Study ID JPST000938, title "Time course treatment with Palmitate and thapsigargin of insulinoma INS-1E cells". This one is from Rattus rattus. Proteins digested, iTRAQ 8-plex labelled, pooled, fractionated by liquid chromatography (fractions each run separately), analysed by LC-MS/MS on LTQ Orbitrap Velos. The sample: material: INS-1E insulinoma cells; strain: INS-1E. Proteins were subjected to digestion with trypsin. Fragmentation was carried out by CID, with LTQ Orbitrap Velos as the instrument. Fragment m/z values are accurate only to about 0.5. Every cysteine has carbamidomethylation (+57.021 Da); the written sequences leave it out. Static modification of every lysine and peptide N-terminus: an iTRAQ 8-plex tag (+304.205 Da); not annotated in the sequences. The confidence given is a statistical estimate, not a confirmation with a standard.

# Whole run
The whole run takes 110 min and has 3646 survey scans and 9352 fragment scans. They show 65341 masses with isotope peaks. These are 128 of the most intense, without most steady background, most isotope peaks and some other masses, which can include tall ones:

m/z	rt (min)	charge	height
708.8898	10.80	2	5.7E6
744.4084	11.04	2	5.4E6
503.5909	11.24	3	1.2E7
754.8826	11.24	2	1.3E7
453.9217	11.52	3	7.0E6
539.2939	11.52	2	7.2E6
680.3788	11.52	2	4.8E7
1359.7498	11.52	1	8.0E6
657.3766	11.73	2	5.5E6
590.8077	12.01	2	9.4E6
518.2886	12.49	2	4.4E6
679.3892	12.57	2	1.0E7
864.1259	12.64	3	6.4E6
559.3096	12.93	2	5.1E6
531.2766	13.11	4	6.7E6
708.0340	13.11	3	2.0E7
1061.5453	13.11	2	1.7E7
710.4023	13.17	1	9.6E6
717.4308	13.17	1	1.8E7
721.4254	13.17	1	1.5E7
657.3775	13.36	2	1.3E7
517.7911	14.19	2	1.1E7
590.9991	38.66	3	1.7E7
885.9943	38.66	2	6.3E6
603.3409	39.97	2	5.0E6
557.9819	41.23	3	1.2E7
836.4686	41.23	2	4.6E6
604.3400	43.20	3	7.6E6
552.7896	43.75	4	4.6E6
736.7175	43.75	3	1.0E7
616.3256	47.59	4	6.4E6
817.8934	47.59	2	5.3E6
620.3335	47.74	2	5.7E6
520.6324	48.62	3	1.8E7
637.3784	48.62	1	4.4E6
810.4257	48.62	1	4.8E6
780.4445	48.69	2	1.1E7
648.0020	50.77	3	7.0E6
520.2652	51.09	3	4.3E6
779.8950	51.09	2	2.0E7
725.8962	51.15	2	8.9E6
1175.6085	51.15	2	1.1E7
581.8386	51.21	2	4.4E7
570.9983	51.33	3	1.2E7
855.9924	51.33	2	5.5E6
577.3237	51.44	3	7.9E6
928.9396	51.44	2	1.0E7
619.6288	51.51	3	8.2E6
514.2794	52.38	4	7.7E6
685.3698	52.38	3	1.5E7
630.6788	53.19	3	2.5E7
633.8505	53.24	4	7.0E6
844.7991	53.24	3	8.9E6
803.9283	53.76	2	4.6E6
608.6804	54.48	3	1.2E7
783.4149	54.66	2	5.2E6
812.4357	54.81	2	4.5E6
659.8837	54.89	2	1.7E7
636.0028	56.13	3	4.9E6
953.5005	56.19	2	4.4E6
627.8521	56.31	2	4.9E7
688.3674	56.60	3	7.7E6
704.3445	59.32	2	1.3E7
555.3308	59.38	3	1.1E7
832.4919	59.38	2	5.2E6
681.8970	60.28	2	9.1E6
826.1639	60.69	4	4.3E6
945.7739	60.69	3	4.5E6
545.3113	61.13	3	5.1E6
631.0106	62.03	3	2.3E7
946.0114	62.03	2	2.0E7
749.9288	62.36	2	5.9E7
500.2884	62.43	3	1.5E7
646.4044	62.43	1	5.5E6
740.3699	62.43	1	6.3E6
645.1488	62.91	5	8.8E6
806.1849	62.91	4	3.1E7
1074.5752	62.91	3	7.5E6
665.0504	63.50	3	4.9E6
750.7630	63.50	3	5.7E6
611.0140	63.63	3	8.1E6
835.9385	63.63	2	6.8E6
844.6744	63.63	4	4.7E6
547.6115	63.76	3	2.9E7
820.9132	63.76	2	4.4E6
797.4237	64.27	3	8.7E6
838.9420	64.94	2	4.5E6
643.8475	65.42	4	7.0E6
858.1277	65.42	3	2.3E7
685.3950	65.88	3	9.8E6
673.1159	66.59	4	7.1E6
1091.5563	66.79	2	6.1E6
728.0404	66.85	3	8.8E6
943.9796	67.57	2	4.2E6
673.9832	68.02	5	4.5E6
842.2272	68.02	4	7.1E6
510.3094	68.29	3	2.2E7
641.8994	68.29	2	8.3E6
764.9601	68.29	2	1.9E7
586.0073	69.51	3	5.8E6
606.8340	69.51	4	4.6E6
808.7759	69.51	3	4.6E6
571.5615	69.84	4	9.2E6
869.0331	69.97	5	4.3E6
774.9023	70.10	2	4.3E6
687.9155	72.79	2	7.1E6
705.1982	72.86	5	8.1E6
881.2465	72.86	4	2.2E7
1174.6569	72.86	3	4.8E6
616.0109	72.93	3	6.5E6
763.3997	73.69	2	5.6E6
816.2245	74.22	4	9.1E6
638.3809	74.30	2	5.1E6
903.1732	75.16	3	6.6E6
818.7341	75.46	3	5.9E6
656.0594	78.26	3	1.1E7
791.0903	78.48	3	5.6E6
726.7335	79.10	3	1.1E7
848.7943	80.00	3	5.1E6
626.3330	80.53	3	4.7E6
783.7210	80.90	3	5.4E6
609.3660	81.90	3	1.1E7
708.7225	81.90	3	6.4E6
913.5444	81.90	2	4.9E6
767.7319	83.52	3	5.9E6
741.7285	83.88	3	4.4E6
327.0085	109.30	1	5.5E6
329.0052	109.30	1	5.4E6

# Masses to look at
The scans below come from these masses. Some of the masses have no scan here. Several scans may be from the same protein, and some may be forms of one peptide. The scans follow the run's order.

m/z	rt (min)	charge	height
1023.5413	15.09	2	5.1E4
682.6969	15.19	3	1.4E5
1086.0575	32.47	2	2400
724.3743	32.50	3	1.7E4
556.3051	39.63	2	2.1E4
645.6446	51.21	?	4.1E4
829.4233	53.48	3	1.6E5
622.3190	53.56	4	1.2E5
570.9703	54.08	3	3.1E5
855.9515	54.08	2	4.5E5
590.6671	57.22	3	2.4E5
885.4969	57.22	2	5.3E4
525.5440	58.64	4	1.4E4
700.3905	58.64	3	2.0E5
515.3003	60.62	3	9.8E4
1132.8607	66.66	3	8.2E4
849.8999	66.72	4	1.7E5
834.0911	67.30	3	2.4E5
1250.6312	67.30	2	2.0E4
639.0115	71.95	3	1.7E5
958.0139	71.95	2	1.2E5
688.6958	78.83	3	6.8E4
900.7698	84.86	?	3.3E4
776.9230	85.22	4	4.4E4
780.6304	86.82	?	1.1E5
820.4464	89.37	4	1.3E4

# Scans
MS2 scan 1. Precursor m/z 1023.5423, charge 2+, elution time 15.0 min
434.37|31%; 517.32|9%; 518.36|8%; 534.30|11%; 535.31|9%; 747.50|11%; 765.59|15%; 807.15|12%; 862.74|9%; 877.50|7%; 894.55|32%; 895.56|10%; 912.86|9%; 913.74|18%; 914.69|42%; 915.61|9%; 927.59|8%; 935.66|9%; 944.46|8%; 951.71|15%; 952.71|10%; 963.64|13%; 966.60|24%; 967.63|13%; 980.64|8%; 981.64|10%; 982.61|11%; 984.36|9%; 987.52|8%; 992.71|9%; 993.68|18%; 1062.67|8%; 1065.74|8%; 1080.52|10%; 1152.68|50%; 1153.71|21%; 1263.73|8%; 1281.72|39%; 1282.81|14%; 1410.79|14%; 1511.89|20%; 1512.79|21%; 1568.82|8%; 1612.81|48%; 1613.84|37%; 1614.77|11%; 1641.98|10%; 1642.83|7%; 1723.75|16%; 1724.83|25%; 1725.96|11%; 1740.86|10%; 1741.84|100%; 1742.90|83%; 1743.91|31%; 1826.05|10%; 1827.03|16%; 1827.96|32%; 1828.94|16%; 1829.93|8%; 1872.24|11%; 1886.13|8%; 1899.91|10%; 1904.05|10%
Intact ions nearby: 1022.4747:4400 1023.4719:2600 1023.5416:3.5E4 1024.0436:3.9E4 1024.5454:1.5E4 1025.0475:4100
Putative peptide: ETTEESVKETER
Est. probability: 0.99
Assignments: b1+ (434.37), b2-H2O+ or y4-NH3+ (517.32), y4+ (534.30), b4-H2O+ (747.50), b4+ (765.59), y11++ (807.15), b5-NH3+ (877.50), b5+ (894.55), b5+ isotope (895.56), b6-H2O+ (963.64), y5+ (966.60), y5+ isotope (967.63), b6+ (981.64), b7-H2O+ (1062.67), y6+ (1065.74), b7+ (1080.52), y7+ (1152.68), y7+ isotope (1153.71), y8-H2O+ (1263.73), y8+ (1281.72), y8+ isotope (1282.81), y9+ (1410.79), y10+ (1511.89), b8+ (1512.79), y11+ (1612.81), y11+ isotope (1613.84), b9+ (1641.98), b9+ isotope (1642.83), b10-H2O+ (1724.83), b11+ (1872.24)

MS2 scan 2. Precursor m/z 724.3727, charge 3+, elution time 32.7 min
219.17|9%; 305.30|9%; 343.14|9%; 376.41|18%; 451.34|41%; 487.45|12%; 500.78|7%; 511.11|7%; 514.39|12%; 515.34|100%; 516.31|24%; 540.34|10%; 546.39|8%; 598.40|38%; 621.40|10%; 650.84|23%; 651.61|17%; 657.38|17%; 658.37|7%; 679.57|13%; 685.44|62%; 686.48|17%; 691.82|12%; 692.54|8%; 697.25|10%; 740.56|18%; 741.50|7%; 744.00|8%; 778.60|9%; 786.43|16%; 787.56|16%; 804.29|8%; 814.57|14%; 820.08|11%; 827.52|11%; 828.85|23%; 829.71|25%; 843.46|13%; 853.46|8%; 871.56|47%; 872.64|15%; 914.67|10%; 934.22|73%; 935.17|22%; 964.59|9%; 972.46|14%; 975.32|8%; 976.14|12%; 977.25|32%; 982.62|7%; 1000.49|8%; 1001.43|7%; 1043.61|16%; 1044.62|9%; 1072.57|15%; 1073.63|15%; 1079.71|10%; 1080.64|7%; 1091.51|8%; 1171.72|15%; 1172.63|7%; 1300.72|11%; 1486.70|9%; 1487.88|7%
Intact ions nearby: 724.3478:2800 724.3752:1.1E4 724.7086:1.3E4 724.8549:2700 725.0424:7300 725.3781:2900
Putative peptide: PLPQSSEQEGESM(+15.99)K
Est. probability: 0.99
Assignments: y1+ (451.34), a2+ (487.45), y6++ (500.78), b2+ (515.34), b2+ isotope (516.31), y2+ (598.40), b9++ (650.84), b10++ (679.57), y3+ (685.44), y3+ isotope (686.48), b4+ (740.56), b4+ isotope (741.50), b11++ (744.00), b12-H2O++ (778.60), b12++ (787.56), y4+ (814.57), y12-H2O++ (820.08), b5+ (827.52), y12++ (828.85), y5-H2O+ (853.46), y5+ (871.56), y5+ isotope (872.64), b6+ (914.67), y6-H2O+ (982.62), y6+ (1000.49), b7+ (1043.61), b7+ isotope (1044.62), b8+ (1171.72), b8+ isotope (1172.63), b9+ (1300.72), b11+ (1486.70), b11+ isotope (1487.88)

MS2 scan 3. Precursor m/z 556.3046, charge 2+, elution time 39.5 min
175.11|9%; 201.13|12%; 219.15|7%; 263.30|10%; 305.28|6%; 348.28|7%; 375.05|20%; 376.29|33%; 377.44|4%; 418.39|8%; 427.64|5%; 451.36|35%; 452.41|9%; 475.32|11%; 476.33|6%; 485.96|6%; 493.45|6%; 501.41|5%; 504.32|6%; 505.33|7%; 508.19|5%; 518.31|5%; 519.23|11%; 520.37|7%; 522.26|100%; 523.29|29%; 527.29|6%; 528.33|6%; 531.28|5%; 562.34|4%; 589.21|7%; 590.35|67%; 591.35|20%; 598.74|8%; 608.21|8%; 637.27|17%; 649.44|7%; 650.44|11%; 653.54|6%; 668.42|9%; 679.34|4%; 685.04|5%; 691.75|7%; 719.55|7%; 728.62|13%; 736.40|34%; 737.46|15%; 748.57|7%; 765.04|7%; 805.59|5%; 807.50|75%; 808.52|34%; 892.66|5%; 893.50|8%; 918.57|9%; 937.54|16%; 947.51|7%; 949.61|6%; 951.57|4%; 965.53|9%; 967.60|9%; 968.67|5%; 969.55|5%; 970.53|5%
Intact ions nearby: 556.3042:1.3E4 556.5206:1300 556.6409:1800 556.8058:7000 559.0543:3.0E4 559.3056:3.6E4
Putative peptide: AVDFAER
Est. probability: 0.98
Assignments: y1+ (175.11), a1+ (348.28), b1+ (376.29), b1+ isotope (377.44), b2+ (475.32), y4-H2O+ (504.32), y4-NH3+ (505.33), y4+ (522.26), y4+ isotope (523.29), a3+ (562.34), b3+ (590.35), b3+ isotope (591.35), y5+ (637.27), y6+ (736.40), b4+ (737.46), b6+ (937.54)

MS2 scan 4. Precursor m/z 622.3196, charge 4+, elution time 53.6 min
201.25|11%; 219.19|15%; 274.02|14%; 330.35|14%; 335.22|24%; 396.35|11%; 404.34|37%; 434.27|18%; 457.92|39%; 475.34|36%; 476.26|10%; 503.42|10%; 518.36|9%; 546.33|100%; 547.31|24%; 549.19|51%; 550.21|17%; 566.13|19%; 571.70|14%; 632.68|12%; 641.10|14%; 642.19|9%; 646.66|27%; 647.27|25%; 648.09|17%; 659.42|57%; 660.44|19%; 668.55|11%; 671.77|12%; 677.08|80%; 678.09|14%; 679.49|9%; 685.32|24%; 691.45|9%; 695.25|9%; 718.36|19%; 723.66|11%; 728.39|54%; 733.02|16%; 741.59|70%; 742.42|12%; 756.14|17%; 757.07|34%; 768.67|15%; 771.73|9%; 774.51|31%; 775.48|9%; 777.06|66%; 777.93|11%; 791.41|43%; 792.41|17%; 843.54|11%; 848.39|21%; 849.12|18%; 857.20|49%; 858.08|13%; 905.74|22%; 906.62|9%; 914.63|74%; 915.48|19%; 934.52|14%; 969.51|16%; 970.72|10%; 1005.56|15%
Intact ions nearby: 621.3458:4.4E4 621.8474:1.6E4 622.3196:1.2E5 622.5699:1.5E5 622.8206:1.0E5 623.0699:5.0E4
Putative peptide: VAALDCAEEKNQDVCR
Est. probability: 0.99
Assignments: y2+ (335.22), y6++ (396.35), b1+ (404.34), y3+ (434.27), b2+ (475.34), b2+ isotope (476.26), a3+ or y10+++ (518.36), b3+ (546.33), b3+ isotope (547.31), y4+ (549.19), y4+ isotope (550.21), b4+ (659.42), b4+ isotope (660.44), y8++ (677.08), y9++ (741.59), b5+ (774.51), b5+ isotope (775.48), y10++ (777.06), y6+ (791.41), y6+ isotope (792.41), y11++ (857.20), b11++ (905.74), y12++ (914.63), b6+ (934.52), b12++ (969.51), b7+ (1005.56)

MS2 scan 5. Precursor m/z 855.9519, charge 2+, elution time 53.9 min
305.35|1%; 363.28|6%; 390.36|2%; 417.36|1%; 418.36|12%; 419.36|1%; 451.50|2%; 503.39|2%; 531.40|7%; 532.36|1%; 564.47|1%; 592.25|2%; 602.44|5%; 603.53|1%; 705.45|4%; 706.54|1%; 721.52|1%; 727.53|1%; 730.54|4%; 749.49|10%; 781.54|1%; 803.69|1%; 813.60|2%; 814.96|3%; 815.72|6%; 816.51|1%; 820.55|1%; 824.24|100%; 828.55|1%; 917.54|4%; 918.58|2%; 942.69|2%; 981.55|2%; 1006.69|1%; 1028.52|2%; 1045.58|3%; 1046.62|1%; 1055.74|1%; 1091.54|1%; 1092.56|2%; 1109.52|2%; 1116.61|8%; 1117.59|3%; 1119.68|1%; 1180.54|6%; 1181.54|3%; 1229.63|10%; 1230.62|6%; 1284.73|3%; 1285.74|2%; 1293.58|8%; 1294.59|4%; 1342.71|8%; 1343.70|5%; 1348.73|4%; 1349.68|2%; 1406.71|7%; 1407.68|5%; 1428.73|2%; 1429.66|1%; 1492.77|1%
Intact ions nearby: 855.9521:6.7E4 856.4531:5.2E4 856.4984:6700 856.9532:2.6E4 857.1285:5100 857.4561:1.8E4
Putative peptide: LLAQM(+15.99)EINDSTR
Est. probability: 0.99
Assignments: y3+ (363.28), b1+ (418.36), b1+ isotope (419.36), b2+ (531.40), b2+ isotope (532.36), y5+ (592.25), b3+ (602.44), b3+ isotope (603.53), y6+ (705.45), y6+ isotope (706.54), b4+ (730.54), y8+ (981.55), y9+ (1109.52), b7+ (1119.68), y10+ (1180.54), y10+ isotope (1181.54), y11+ (1293.58), y11+ isotope (1294.59), b9+ (1348.73), b9+ isotope (1349.68)

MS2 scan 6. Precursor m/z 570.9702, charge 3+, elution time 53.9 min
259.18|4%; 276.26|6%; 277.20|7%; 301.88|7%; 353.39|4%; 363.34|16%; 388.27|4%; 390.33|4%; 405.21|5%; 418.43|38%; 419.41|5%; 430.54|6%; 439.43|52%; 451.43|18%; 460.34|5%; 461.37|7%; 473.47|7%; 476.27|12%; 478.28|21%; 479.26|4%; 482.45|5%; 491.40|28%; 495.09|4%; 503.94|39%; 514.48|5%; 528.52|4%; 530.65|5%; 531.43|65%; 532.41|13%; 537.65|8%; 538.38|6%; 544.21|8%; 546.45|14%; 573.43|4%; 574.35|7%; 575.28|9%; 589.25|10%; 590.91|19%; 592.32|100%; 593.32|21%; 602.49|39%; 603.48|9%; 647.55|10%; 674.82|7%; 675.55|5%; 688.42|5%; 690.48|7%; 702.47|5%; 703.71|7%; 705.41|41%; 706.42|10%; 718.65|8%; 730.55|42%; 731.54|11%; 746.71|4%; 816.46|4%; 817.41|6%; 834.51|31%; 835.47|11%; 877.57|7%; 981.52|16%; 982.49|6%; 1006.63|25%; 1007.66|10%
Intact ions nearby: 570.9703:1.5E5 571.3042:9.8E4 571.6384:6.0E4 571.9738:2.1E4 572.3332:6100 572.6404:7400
Same neutral mass as scan 5, in a different charge state and at about the same time. Recurring here: that scan's b1+, b2+, b3+, b4+, y3+, y5+, y6+ and y8+.
Putative peptide: LLAQM(+15.99)EINDSTR
Est. probability: 0.99
Assignments: y2-NH3+ (259.18), y2+ (276.26), y6++ (353.39), y3+ (363.34), a1+ (390.33), b1+ (418.43), b1+ isotope (419.41), b5++ (439.43), y4-H2O+ (460.34), y4+ (478.28), y4+ isotope (479.26), y8++ (491.40), b6++ (503.94), b2+ (531.43), b2+ isotope (532.41), y9-H2O++ (546.45), y5-NH3+ (575.28), y10++ (590.91), y5+ (592.32), y5+ isotope (593.32), b3+ (602.49), b3+ isotope (603.48), y11++ (647.55), y6-NH3+ (688.42), y6+ (705.41), y6+ isotope (706.42), b4+ (730.55), b4+ isotope (731.54), y7-H2O+ (816.46), y7-NH3+ (817.41), y7+ (834.51), y7+ isotope (835.47), b5+ (877.57), y8+ (981.52), y8+ isotope (982.49), b6+ (1006.63), b6+ isotope (1007.66)

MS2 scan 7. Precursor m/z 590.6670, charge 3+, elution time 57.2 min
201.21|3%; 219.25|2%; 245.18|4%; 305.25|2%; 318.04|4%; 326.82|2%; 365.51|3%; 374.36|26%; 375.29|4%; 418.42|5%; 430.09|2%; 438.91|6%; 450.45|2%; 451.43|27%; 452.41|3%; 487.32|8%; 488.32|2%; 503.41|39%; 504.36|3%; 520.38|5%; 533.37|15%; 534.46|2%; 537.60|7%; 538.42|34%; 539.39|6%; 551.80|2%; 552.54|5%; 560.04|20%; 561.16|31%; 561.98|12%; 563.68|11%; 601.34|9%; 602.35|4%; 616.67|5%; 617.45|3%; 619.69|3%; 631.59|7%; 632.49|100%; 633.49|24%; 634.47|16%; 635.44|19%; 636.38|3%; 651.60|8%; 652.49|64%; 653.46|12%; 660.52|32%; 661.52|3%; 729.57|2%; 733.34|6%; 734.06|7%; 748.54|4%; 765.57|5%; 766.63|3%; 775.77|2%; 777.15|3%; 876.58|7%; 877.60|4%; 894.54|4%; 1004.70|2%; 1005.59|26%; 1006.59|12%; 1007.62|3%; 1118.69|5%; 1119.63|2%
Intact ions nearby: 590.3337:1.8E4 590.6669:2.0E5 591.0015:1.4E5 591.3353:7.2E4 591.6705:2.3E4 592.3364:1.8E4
Putative peptide: LDVPM(+15.99)ELNSK
Est. probability: 0.99
Assignments: y3++ (326.82), b1+ (418.42), y1+ (451.43), y1+ isotope (452.41), b6++ (503.41), y2-H2O+ (520.38), b2+ (533.37), b2+ isotope (534.46), y2+ (538.42), y2+ isotope (539.39), b7++ (560.04), b3+ (632.49), b3+ isotope (633.49), y3-NH3+ (635.44), y3-NH3+ isotope (636.38), y3+ (652.49), y3+ isotope (653.46), b9++ (660.52), b4+ (729.57), y4-NH3+ (748.54), y4+ (765.57), y4+ isotope (766.63), b5+ (876.58), y5+ (894.54), b6+ (1005.59), b6+ isotope (1006.59), b7+ (1118.69), b7+ isotope (1119.63)

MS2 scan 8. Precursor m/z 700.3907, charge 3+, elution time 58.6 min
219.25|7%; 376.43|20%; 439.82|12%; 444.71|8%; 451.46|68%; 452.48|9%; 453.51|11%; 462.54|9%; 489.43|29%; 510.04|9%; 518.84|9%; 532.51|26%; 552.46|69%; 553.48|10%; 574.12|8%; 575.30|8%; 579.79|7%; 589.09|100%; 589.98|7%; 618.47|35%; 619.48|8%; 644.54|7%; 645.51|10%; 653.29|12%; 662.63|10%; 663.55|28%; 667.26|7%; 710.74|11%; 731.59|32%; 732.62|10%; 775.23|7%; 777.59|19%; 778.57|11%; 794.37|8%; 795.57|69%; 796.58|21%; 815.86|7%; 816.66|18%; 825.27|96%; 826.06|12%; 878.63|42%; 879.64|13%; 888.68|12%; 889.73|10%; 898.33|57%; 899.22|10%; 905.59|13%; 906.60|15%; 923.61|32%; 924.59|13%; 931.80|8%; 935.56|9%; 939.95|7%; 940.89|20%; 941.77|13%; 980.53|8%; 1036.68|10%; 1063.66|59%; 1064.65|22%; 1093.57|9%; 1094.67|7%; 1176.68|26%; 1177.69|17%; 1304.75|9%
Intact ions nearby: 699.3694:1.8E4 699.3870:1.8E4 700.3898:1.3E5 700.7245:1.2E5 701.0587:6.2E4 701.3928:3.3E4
Putative peptide: ALELM(+15.99)GQLQDQTK
Est. probability: 0.99
Assignments: b1+ (376.43), y1+ (451.46), y1+ isotope (452.48), y5++ (462.54), b2+ (489.43), y6-H2O++ (510.04), y6++ (518.84), b7++ (532.51), y2+ (552.46), y2+ isotope (553.48), y7-H2O++ (574.12), b8-H2O++ (579.79), b8++ (589.09), b3+ (618.47), b3+ isotope (619.48), b9++ (653.29), y3-NH3+ (663.55), b10++ (710.74), b4+ (731.59), b4+ isotope (732.62), y4-H2O+ (777.59), y4+ (795.57), y4+ isotope (796.58), b12++ (825.27), b5+ (878.63), b5+ isotope (879.64), y5-H2O+ (905.59), y5-NH3+ (906.60), y5+ (923.61), y5+ isotope (924.59), b6+ (935.56), y6+ (1036.68), b7+ (1063.66), b7+ isotope (1064.65), b8+ (1176.68), b8+ isotope (1177.69), b9+ (1304.75)

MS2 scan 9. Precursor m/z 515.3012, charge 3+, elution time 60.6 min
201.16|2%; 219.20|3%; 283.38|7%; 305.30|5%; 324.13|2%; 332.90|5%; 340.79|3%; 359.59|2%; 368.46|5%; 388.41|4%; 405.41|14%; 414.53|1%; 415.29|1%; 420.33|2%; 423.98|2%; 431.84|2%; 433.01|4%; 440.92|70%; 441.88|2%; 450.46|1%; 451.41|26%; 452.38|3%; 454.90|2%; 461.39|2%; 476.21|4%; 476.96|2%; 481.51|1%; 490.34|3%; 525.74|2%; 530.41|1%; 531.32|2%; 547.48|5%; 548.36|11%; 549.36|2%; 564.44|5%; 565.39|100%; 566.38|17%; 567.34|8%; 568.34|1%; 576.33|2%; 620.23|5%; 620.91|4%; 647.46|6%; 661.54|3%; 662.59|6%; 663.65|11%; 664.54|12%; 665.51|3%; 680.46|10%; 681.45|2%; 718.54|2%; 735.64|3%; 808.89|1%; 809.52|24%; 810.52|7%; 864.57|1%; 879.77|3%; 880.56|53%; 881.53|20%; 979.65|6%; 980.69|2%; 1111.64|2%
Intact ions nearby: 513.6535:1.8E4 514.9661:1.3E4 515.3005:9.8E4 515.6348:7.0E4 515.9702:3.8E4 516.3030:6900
Putative peptide: DFLEAVNK
Est. probability: 0.99
Assignments: y2++ (283.38), y3++ (332.90), y4++ (368.46), b4++ (405.41), b1+ (420.33), y5++ (433.01), b5++ (440.92), y1+ (451.41), y1+ isotope (452.38), b6++ (490.34), y2-NH3+ (548.36), y2+ (565.39), y2+ isotope (566.38), y3-NH3+ (647.46), y3+ (664.54), y3+ isotope (665.51), b3+ (680.46), b3+ isotope (681.45), y4+ (735.64), b4+ (809.52), b4+ isotope (810.52), y5+ (864.57), b5+ (880.56), b5+ isotope (881.53), b6+ (979.65), b6+ isotope (980.69)

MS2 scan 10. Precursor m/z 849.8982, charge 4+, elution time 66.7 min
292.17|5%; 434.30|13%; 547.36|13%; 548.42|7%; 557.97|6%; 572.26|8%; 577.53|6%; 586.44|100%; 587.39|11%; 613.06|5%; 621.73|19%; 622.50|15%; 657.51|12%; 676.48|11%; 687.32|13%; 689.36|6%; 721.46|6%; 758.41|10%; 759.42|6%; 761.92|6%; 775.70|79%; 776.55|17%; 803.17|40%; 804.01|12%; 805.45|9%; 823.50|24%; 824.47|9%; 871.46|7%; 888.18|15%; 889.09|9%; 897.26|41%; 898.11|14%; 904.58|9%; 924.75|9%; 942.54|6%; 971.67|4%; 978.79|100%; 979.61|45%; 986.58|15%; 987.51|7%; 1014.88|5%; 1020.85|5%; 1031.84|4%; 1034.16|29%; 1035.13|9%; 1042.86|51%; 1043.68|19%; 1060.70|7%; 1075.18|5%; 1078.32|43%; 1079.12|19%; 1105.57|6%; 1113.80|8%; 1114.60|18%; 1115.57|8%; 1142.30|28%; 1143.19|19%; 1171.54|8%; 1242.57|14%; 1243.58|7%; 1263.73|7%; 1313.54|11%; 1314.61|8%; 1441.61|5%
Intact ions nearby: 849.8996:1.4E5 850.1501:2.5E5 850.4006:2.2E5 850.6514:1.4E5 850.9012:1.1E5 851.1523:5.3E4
Putative peptide: EIEM(+15.99)YQGAAQYENPPHIYALADSM(+15.99)YR
Est. probability: 0.99
Assignments: b1+ (434.30), b2+ (547.36), y4+ (572.26), b7++ (586.44), b9++ (657.51), b3+ (676.48), y5+ (687.32), y6+ (758.41), y6+ isotope (759.42), y20+++ (761.92), y13++ (775.70), b11++ (803.17), b4-H2O+ (805.45), b4+ (823.50), b4+ isotope (824.47), y7+ (871.46), y15-H2O++ (888.18), y15++ (897.26), b13++ (924.75), y8+ (942.54), y16++ (978.79), b5+ (986.58), b5+ isotope (987.51), y17++ (1042.86), y18++ (1078.32), y9+ (1105.57), y19++ (1113.80), b6+ (1114.60), b6+ isotope (1115.57), y20++ (1142.30), b7+ (1171.54), b8+ (1242.57), b8+ isotope (1243.58), b19++ (1263.73), b9+ (1313.54), b9+ isotope (1314.61), b10+ (1441.61)

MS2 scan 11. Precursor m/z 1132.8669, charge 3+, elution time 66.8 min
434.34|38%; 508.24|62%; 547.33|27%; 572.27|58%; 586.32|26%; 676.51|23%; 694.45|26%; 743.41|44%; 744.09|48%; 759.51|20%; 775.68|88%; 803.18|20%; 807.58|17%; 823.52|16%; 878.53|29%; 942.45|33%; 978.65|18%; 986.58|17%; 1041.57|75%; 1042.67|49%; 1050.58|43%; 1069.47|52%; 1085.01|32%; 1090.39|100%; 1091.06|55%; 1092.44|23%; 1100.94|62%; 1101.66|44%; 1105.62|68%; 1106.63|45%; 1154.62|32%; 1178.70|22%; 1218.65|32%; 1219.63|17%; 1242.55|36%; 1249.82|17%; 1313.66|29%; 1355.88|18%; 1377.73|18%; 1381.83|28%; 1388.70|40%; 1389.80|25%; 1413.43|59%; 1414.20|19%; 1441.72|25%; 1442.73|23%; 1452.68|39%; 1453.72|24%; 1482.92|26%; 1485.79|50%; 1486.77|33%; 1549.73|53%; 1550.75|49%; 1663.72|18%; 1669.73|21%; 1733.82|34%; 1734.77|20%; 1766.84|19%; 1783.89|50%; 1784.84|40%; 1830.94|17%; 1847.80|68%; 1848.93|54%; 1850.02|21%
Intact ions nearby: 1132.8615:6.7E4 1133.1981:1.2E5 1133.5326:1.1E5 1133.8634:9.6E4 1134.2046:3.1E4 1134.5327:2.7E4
The same neutral mass as scan 10, in a different charge state and at about the same time. Shared peaks include scan 10's b8+, b9+, b10+, y4+, y8+, y9+, y13++ and y16++.
Putative peptide: EIEM(+15.99)YQGAAQYENPPHIYALADSM(+15.99)YR
Est. probability: 0.99
Assignments: b1+ (434.34), b2+ (547.33), y4+ (572.27), b7++ (586.32), b3+ (676.51), y13++ (775.68), b4+ or y14-H2O++ (823.52), y8+ (942.45), y16++ (978.65), b5+ (986.58), b16++ (1090.39), y9+ (1105.62), y9+ isotope (1106.63), y10+ (1218.65), y10+ isotope (1219.63), b8+ (1242.55), b9+ (1313.66), b21++ (1355.88), b22++ (1413.43), b10+ (1441.72), b10+ isotope (1442.73), y12+ (1452.68), y12+ isotope (1453.72), y13+ (1549.73), y13+ isotope (1550.75), y14+ (1663.72), b12+ (1733.82), b12+ isotope (1734.77), b13+ (1847.80), b13+ isotope (1848.93)

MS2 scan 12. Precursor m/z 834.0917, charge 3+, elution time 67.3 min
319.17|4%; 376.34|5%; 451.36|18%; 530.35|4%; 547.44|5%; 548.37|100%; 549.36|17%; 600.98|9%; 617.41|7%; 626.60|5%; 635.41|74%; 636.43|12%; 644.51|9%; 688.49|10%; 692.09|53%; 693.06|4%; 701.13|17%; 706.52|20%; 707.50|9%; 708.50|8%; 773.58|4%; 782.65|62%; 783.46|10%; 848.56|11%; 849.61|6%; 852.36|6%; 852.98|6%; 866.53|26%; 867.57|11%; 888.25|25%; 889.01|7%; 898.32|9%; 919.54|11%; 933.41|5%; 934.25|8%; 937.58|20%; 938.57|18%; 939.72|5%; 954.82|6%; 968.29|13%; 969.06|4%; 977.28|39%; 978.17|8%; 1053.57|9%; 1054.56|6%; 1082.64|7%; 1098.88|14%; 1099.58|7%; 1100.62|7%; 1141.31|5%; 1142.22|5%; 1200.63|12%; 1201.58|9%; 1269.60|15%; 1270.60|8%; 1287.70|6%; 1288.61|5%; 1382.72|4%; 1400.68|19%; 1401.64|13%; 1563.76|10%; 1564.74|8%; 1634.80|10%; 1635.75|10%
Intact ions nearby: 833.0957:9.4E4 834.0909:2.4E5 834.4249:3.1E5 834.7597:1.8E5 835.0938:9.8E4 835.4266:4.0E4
Putative peptide: AGFQTEDFSLYACASPK
Est. probability: 0.99
Assignments: b1+ (376.34), y1+ (451.36), y2-H2O+ (530.35), y2+ (548.37), y2+ isotope (549.36), b8++ (600.98), y3-H2O+ (617.41), y3+ (635.41), y3+ isotope (636.43), b9++ (644.51), y4-H2O+ (688.49), b10-H2O++ (692.09), b10++ (701.13), y4+ (706.52), y4+ isotope (707.50), b11++ (782.65), y5-H2O+ (848.56), y5-H2O+ isotope (849.61), y5+ (866.53), y5+ isotope (867.57), b13++ (898.32), y6-H2O+ (919.54), b14++ (933.41), y6+ (937.58), b15++ (977.28), b7+ (1053.57), b7+ isotope (1054.56), y7-H2O+ (1082.64), y7+ (1100.62), b8+ (1200.63), b8+ isotope (1201.58), b9-H2O+ (1269.60), b9-H2O+ isotope (1270.60), b9+ (1287.70), b9+ isotope (1288.61), b10-H2O+ (1382.72), b10+ (1400.68), b10+ isotope (1401.64), b11+ (1563.76), b11+ isotope (1564.74), b12+ (1634.80), b12+ isotope (1635.75)

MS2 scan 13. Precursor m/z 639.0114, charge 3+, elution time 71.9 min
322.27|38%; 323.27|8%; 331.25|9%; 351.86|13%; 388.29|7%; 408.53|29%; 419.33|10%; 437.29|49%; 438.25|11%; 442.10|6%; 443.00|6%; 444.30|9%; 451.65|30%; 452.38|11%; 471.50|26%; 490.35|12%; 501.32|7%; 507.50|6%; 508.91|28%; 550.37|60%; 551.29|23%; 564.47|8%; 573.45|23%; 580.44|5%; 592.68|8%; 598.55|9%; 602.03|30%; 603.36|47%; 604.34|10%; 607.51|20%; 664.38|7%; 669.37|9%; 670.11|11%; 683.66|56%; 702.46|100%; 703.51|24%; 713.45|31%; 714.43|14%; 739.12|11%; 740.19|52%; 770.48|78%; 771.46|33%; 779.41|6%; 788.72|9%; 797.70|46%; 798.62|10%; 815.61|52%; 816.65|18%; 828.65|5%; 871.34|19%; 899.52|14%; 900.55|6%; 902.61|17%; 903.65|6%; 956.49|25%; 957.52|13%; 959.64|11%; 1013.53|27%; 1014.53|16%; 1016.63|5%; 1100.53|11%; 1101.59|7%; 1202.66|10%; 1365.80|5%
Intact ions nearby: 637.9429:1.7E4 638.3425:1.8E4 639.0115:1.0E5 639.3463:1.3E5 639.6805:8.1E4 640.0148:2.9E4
Putative peptide: NALVLSGGEGYIDFR
Est. probability: 0.99
Assignments: y2+ (322.27), b4++ (351.86), b5++ (408.53), b1+ (419.33), y3+ (437.29), y3+ isotope (438.25), b7-H2O++ (471.50), b2+ (490.35), y9++ (507.50), b8++ (508.91), y4+ (550.37), y4+ isotope (551.29), b9-H2O++ (564.47), b9++ (573.45), y11-H2O++ (598.55), b10++ (602.03), b3+ (603.36), b3+ isotope (604.34), y11++ (607.51), b11++ (683.66), b4+ (702.46), b4+ isotope (703.51), y5+ (713.45), y5+ isotope (714.43), b12++ (740.19), y6+ (770.48), y6+ isotope (771.46), b13-H2O++ (788.72), b13++ (797.70), b5+ (815.61), b5+ isotope (816.65), b14++ (871.34), y7+ (899.52), y7+ isotope (900.55), b6+ (902.61), b6+ isotope (903.65), y8+ (956.49), y8+ isotope (957.52), b7+ (959.64), y9+ (1013.53), y9+ isotope (1014.53), b8+ (1016.63), y10+ (1100.53), y10+ isotope (1101.59), b10+ (1202.66), b11+ (1365.80)

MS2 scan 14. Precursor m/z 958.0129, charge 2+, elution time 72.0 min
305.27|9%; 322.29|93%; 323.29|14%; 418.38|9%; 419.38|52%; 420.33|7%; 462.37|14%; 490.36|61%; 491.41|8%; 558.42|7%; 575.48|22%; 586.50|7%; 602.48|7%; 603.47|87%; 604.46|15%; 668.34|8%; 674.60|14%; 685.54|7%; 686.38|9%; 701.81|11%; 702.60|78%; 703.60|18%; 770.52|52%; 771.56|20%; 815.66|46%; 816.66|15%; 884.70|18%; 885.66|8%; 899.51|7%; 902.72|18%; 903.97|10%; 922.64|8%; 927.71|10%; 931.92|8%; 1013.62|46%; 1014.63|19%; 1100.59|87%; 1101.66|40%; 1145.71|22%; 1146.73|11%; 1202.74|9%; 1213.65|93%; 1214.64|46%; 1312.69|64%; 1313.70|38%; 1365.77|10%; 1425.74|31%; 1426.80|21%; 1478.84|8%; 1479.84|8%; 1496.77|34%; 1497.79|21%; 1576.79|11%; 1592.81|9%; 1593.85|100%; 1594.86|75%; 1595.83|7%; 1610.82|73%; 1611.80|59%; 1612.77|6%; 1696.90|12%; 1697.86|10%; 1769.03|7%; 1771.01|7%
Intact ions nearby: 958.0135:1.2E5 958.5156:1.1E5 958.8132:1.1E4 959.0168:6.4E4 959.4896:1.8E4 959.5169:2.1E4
Same neutral mass as scan 13, in a different charge state and at about the same time. Recurring here: that scan's b6+, b10+, b11+, y2+, y6+, y7+, y9+ and y10+.
Putative peptide: NALVLSGGEGYIDFR
Est. probability: 0.99
Assignments: y2-NH3+ (305.27), y2+ (322.29), b1+ (419.38), a2+ (462.37), b2+ (490.36), b2+ isotope (491.41), a3+ (575.48), b3-NH3+ (586.50), b3+ (603.47), b3+ isotope (604.46), a4+ (674.60), b4-NH3+ (685.54), b4+ (702.60), b4+ isotope (703.60), y6+ (770.52), y6+ isotope (771.56), b5+ (815.66), b5+ isotope (816.66), b6-H2O+ (884.70), y7+ (899.51), b6+ (902.72), y9+ (1013.62), y9+ isotope (1014.63), y10+ (1100.59), y10+ isotope (1101.66), b9+ (1145.71), b9+ isotope (1146.73), b10+ (1202.74), y11+ (1213.65), y11+ isotope (1214.64), y12+ (1312.69), y12+ isotope (1313.70), b11+ (1365.77), y13+ (1425.74), y13+ isotope (1426.80), y14+ (1496.77), y14+ isotope (1497.79), b13+ (1593.85), b13+ isotope (1594.86)

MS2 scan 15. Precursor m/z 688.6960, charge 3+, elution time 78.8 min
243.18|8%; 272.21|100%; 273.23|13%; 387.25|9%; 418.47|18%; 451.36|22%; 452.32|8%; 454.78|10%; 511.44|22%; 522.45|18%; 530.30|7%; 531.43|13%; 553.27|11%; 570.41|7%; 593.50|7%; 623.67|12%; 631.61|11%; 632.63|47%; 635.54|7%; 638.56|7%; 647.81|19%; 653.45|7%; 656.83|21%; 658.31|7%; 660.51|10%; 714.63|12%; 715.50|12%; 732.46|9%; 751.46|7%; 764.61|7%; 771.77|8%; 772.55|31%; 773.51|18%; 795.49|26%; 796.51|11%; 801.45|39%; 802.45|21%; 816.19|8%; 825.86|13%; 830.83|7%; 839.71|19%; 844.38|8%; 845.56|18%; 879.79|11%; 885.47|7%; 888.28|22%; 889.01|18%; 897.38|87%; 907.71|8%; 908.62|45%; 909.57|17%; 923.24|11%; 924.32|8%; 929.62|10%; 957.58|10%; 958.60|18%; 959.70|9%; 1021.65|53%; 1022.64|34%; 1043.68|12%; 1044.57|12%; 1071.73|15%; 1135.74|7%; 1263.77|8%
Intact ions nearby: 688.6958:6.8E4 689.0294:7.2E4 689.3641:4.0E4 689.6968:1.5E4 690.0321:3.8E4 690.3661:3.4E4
Putative peptide: TM(+15.99)LELINQLD(-18.01)GFDPR
Est. probability: 0.80
Could also be: TM(+15.99)LELINQLDGFD(-18.01)PR (confidence 0.05)
These differ only in where the modification sits.
Assignments under the best match: y2+ (272.21), y3+ (387.25), y9++ (522.45), b2+ (553.27), b8++ (632.63), y11++ (635.54), a3+ (638.56), b4+ (795.49), b4+ isotope (796.51), y7+ (801.45), y7+ isotope (802.45), b12++ (839.71), b13++ (897.38), b5+ (908.62), b5+ isotope (909.57), y8+ (929.62), b6+ (1021.65), b6+ isotope (1022.64), y9+ (1043.68), b7+ (1135.74), b8+ (1263.77)

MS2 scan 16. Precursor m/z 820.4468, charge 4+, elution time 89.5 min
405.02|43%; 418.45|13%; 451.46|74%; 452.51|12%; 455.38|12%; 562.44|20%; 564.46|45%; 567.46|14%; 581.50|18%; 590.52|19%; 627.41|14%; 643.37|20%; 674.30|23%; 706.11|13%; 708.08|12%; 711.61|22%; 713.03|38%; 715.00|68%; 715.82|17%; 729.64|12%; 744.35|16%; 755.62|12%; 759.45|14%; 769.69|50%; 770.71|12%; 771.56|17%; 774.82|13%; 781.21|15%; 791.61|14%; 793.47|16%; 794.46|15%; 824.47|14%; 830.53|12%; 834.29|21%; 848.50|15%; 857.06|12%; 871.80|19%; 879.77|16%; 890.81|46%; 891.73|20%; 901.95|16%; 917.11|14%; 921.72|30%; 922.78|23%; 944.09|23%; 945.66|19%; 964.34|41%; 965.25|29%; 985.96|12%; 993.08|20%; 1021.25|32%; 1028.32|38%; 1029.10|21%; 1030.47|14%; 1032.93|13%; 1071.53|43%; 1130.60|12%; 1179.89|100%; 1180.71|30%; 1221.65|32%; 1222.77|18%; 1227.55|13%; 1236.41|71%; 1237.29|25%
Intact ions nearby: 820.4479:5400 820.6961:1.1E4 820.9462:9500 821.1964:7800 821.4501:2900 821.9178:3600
Putative peptide: NRDVLFM(+15.99)DLIELM(+15.99)QSSELPFIK
Est. probability: 0.99
Assignments: y4++ (405.02), y1+ (451.46), y1+ isotope (452.51), y2+ (564.46), y3+ (711.61), b9++ (713.03), b10++ (769.69), b4-H2O+ (771.56), y4-NH3+ (791.61), b11++ (834.29), y12++ (871.80), b12++ (890.81), y5+ (921.72), y5+ isotope (922.78), b13++ (964.34), b14++ (1028.32), b15++ (1071.53), b17++ (1179.89), b18++ (1236.41)

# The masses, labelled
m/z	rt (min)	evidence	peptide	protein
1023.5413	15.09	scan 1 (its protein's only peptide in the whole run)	ETTEESVKETER	Gda (rests on one peptide)
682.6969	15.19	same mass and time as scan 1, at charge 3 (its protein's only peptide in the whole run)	ETTEESVKETER	Gda (rests on one peptide)
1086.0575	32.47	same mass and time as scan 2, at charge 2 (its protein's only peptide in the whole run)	PLPQSSEQEGESM(+15.99)K	FLYWCH-type zinc finger-containing protein 1 (A6HCM1) (rests on one peptide)
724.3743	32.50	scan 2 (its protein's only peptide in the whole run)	PLPQSSEQEGESM(+15.99)K	FLYWCH-type zinc finger-containing protein 1 (A6HCM1) (rests on one peptide)
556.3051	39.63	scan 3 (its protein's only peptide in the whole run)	AVDFAER	Rpl8 (rests on one peptide)
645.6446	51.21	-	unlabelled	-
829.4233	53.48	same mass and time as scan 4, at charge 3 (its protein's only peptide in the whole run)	VAALDCAEEKNQDVCR	Qsox2 (rests on one peptide)
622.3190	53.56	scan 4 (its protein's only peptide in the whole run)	VAALDCAEEKNQDVCR	Qsox2 (rests on one peptide)
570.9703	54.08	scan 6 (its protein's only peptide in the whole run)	LLAQM(+15.99)EINDSTR	Nbea (rests on one peptide)
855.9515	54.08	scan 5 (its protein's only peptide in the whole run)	LLAQM(+15.99)EINDSTR	Nbea (rests on one peptide)
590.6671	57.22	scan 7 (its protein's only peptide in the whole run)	LDVPM(+15.99)ELNSK	Bcam (rests on one peptide)
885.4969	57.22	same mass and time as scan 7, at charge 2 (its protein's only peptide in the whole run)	LDVPM(+15.99)ELNSK	Bcam (rests on one peptide)
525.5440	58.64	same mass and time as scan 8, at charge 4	ALELM(+15.99)GQLQDQTK	Hip1r
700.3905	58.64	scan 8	ALELM(+15.99)GQLQDQTK	Hip1r
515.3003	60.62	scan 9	DFLEAVNK	Psmc2
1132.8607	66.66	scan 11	EIEM(+15.99)YQGAAQYENPPHIYALADSM(+15.99)YR	Myo1e
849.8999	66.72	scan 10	EIEM(+15.99)YQGAAQYENPPHIYALADSM(+15.99)YR	Myo1e
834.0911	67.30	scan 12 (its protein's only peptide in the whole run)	AGFQTEDFSLYACASPK	Braf (rests on one peptide)
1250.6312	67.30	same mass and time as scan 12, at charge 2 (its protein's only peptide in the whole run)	AGFQTEDFSLYACASPK	Braf (rests on one peptide)
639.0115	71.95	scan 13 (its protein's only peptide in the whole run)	NALVLSGGEGYIDFR	Mapk8ip3 (rests on one peptide)
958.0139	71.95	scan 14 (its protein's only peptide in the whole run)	NALVLSGGEGYIDFR	Mapk8ip3 (rests on one peptide)
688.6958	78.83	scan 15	TM(+15.99)LELINQLD(-18.01)GFDPR (site uncertain)	Psmc2
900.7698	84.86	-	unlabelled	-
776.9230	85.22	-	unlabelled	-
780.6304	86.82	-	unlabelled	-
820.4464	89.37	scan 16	NRDVLFM(+15.99)DLIELM(+15.99)QSSELPFIK	Myo1e

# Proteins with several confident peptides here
- Scans 9 and 15: 2 peptides of 26S proteasome regulatory subunit 7 (Psmc2, Q63347, Rattus norvegicus). These scans cover residues 298-312 and 408-415 of its 433 residues.
- Scans 10, 11 and 16: 2 peptides of Unconventional myosin-Ie (Myo1e, Q63356, Rattus norvegicus). These scans cover residues 72-97 and 522-543 of its 1107 residues.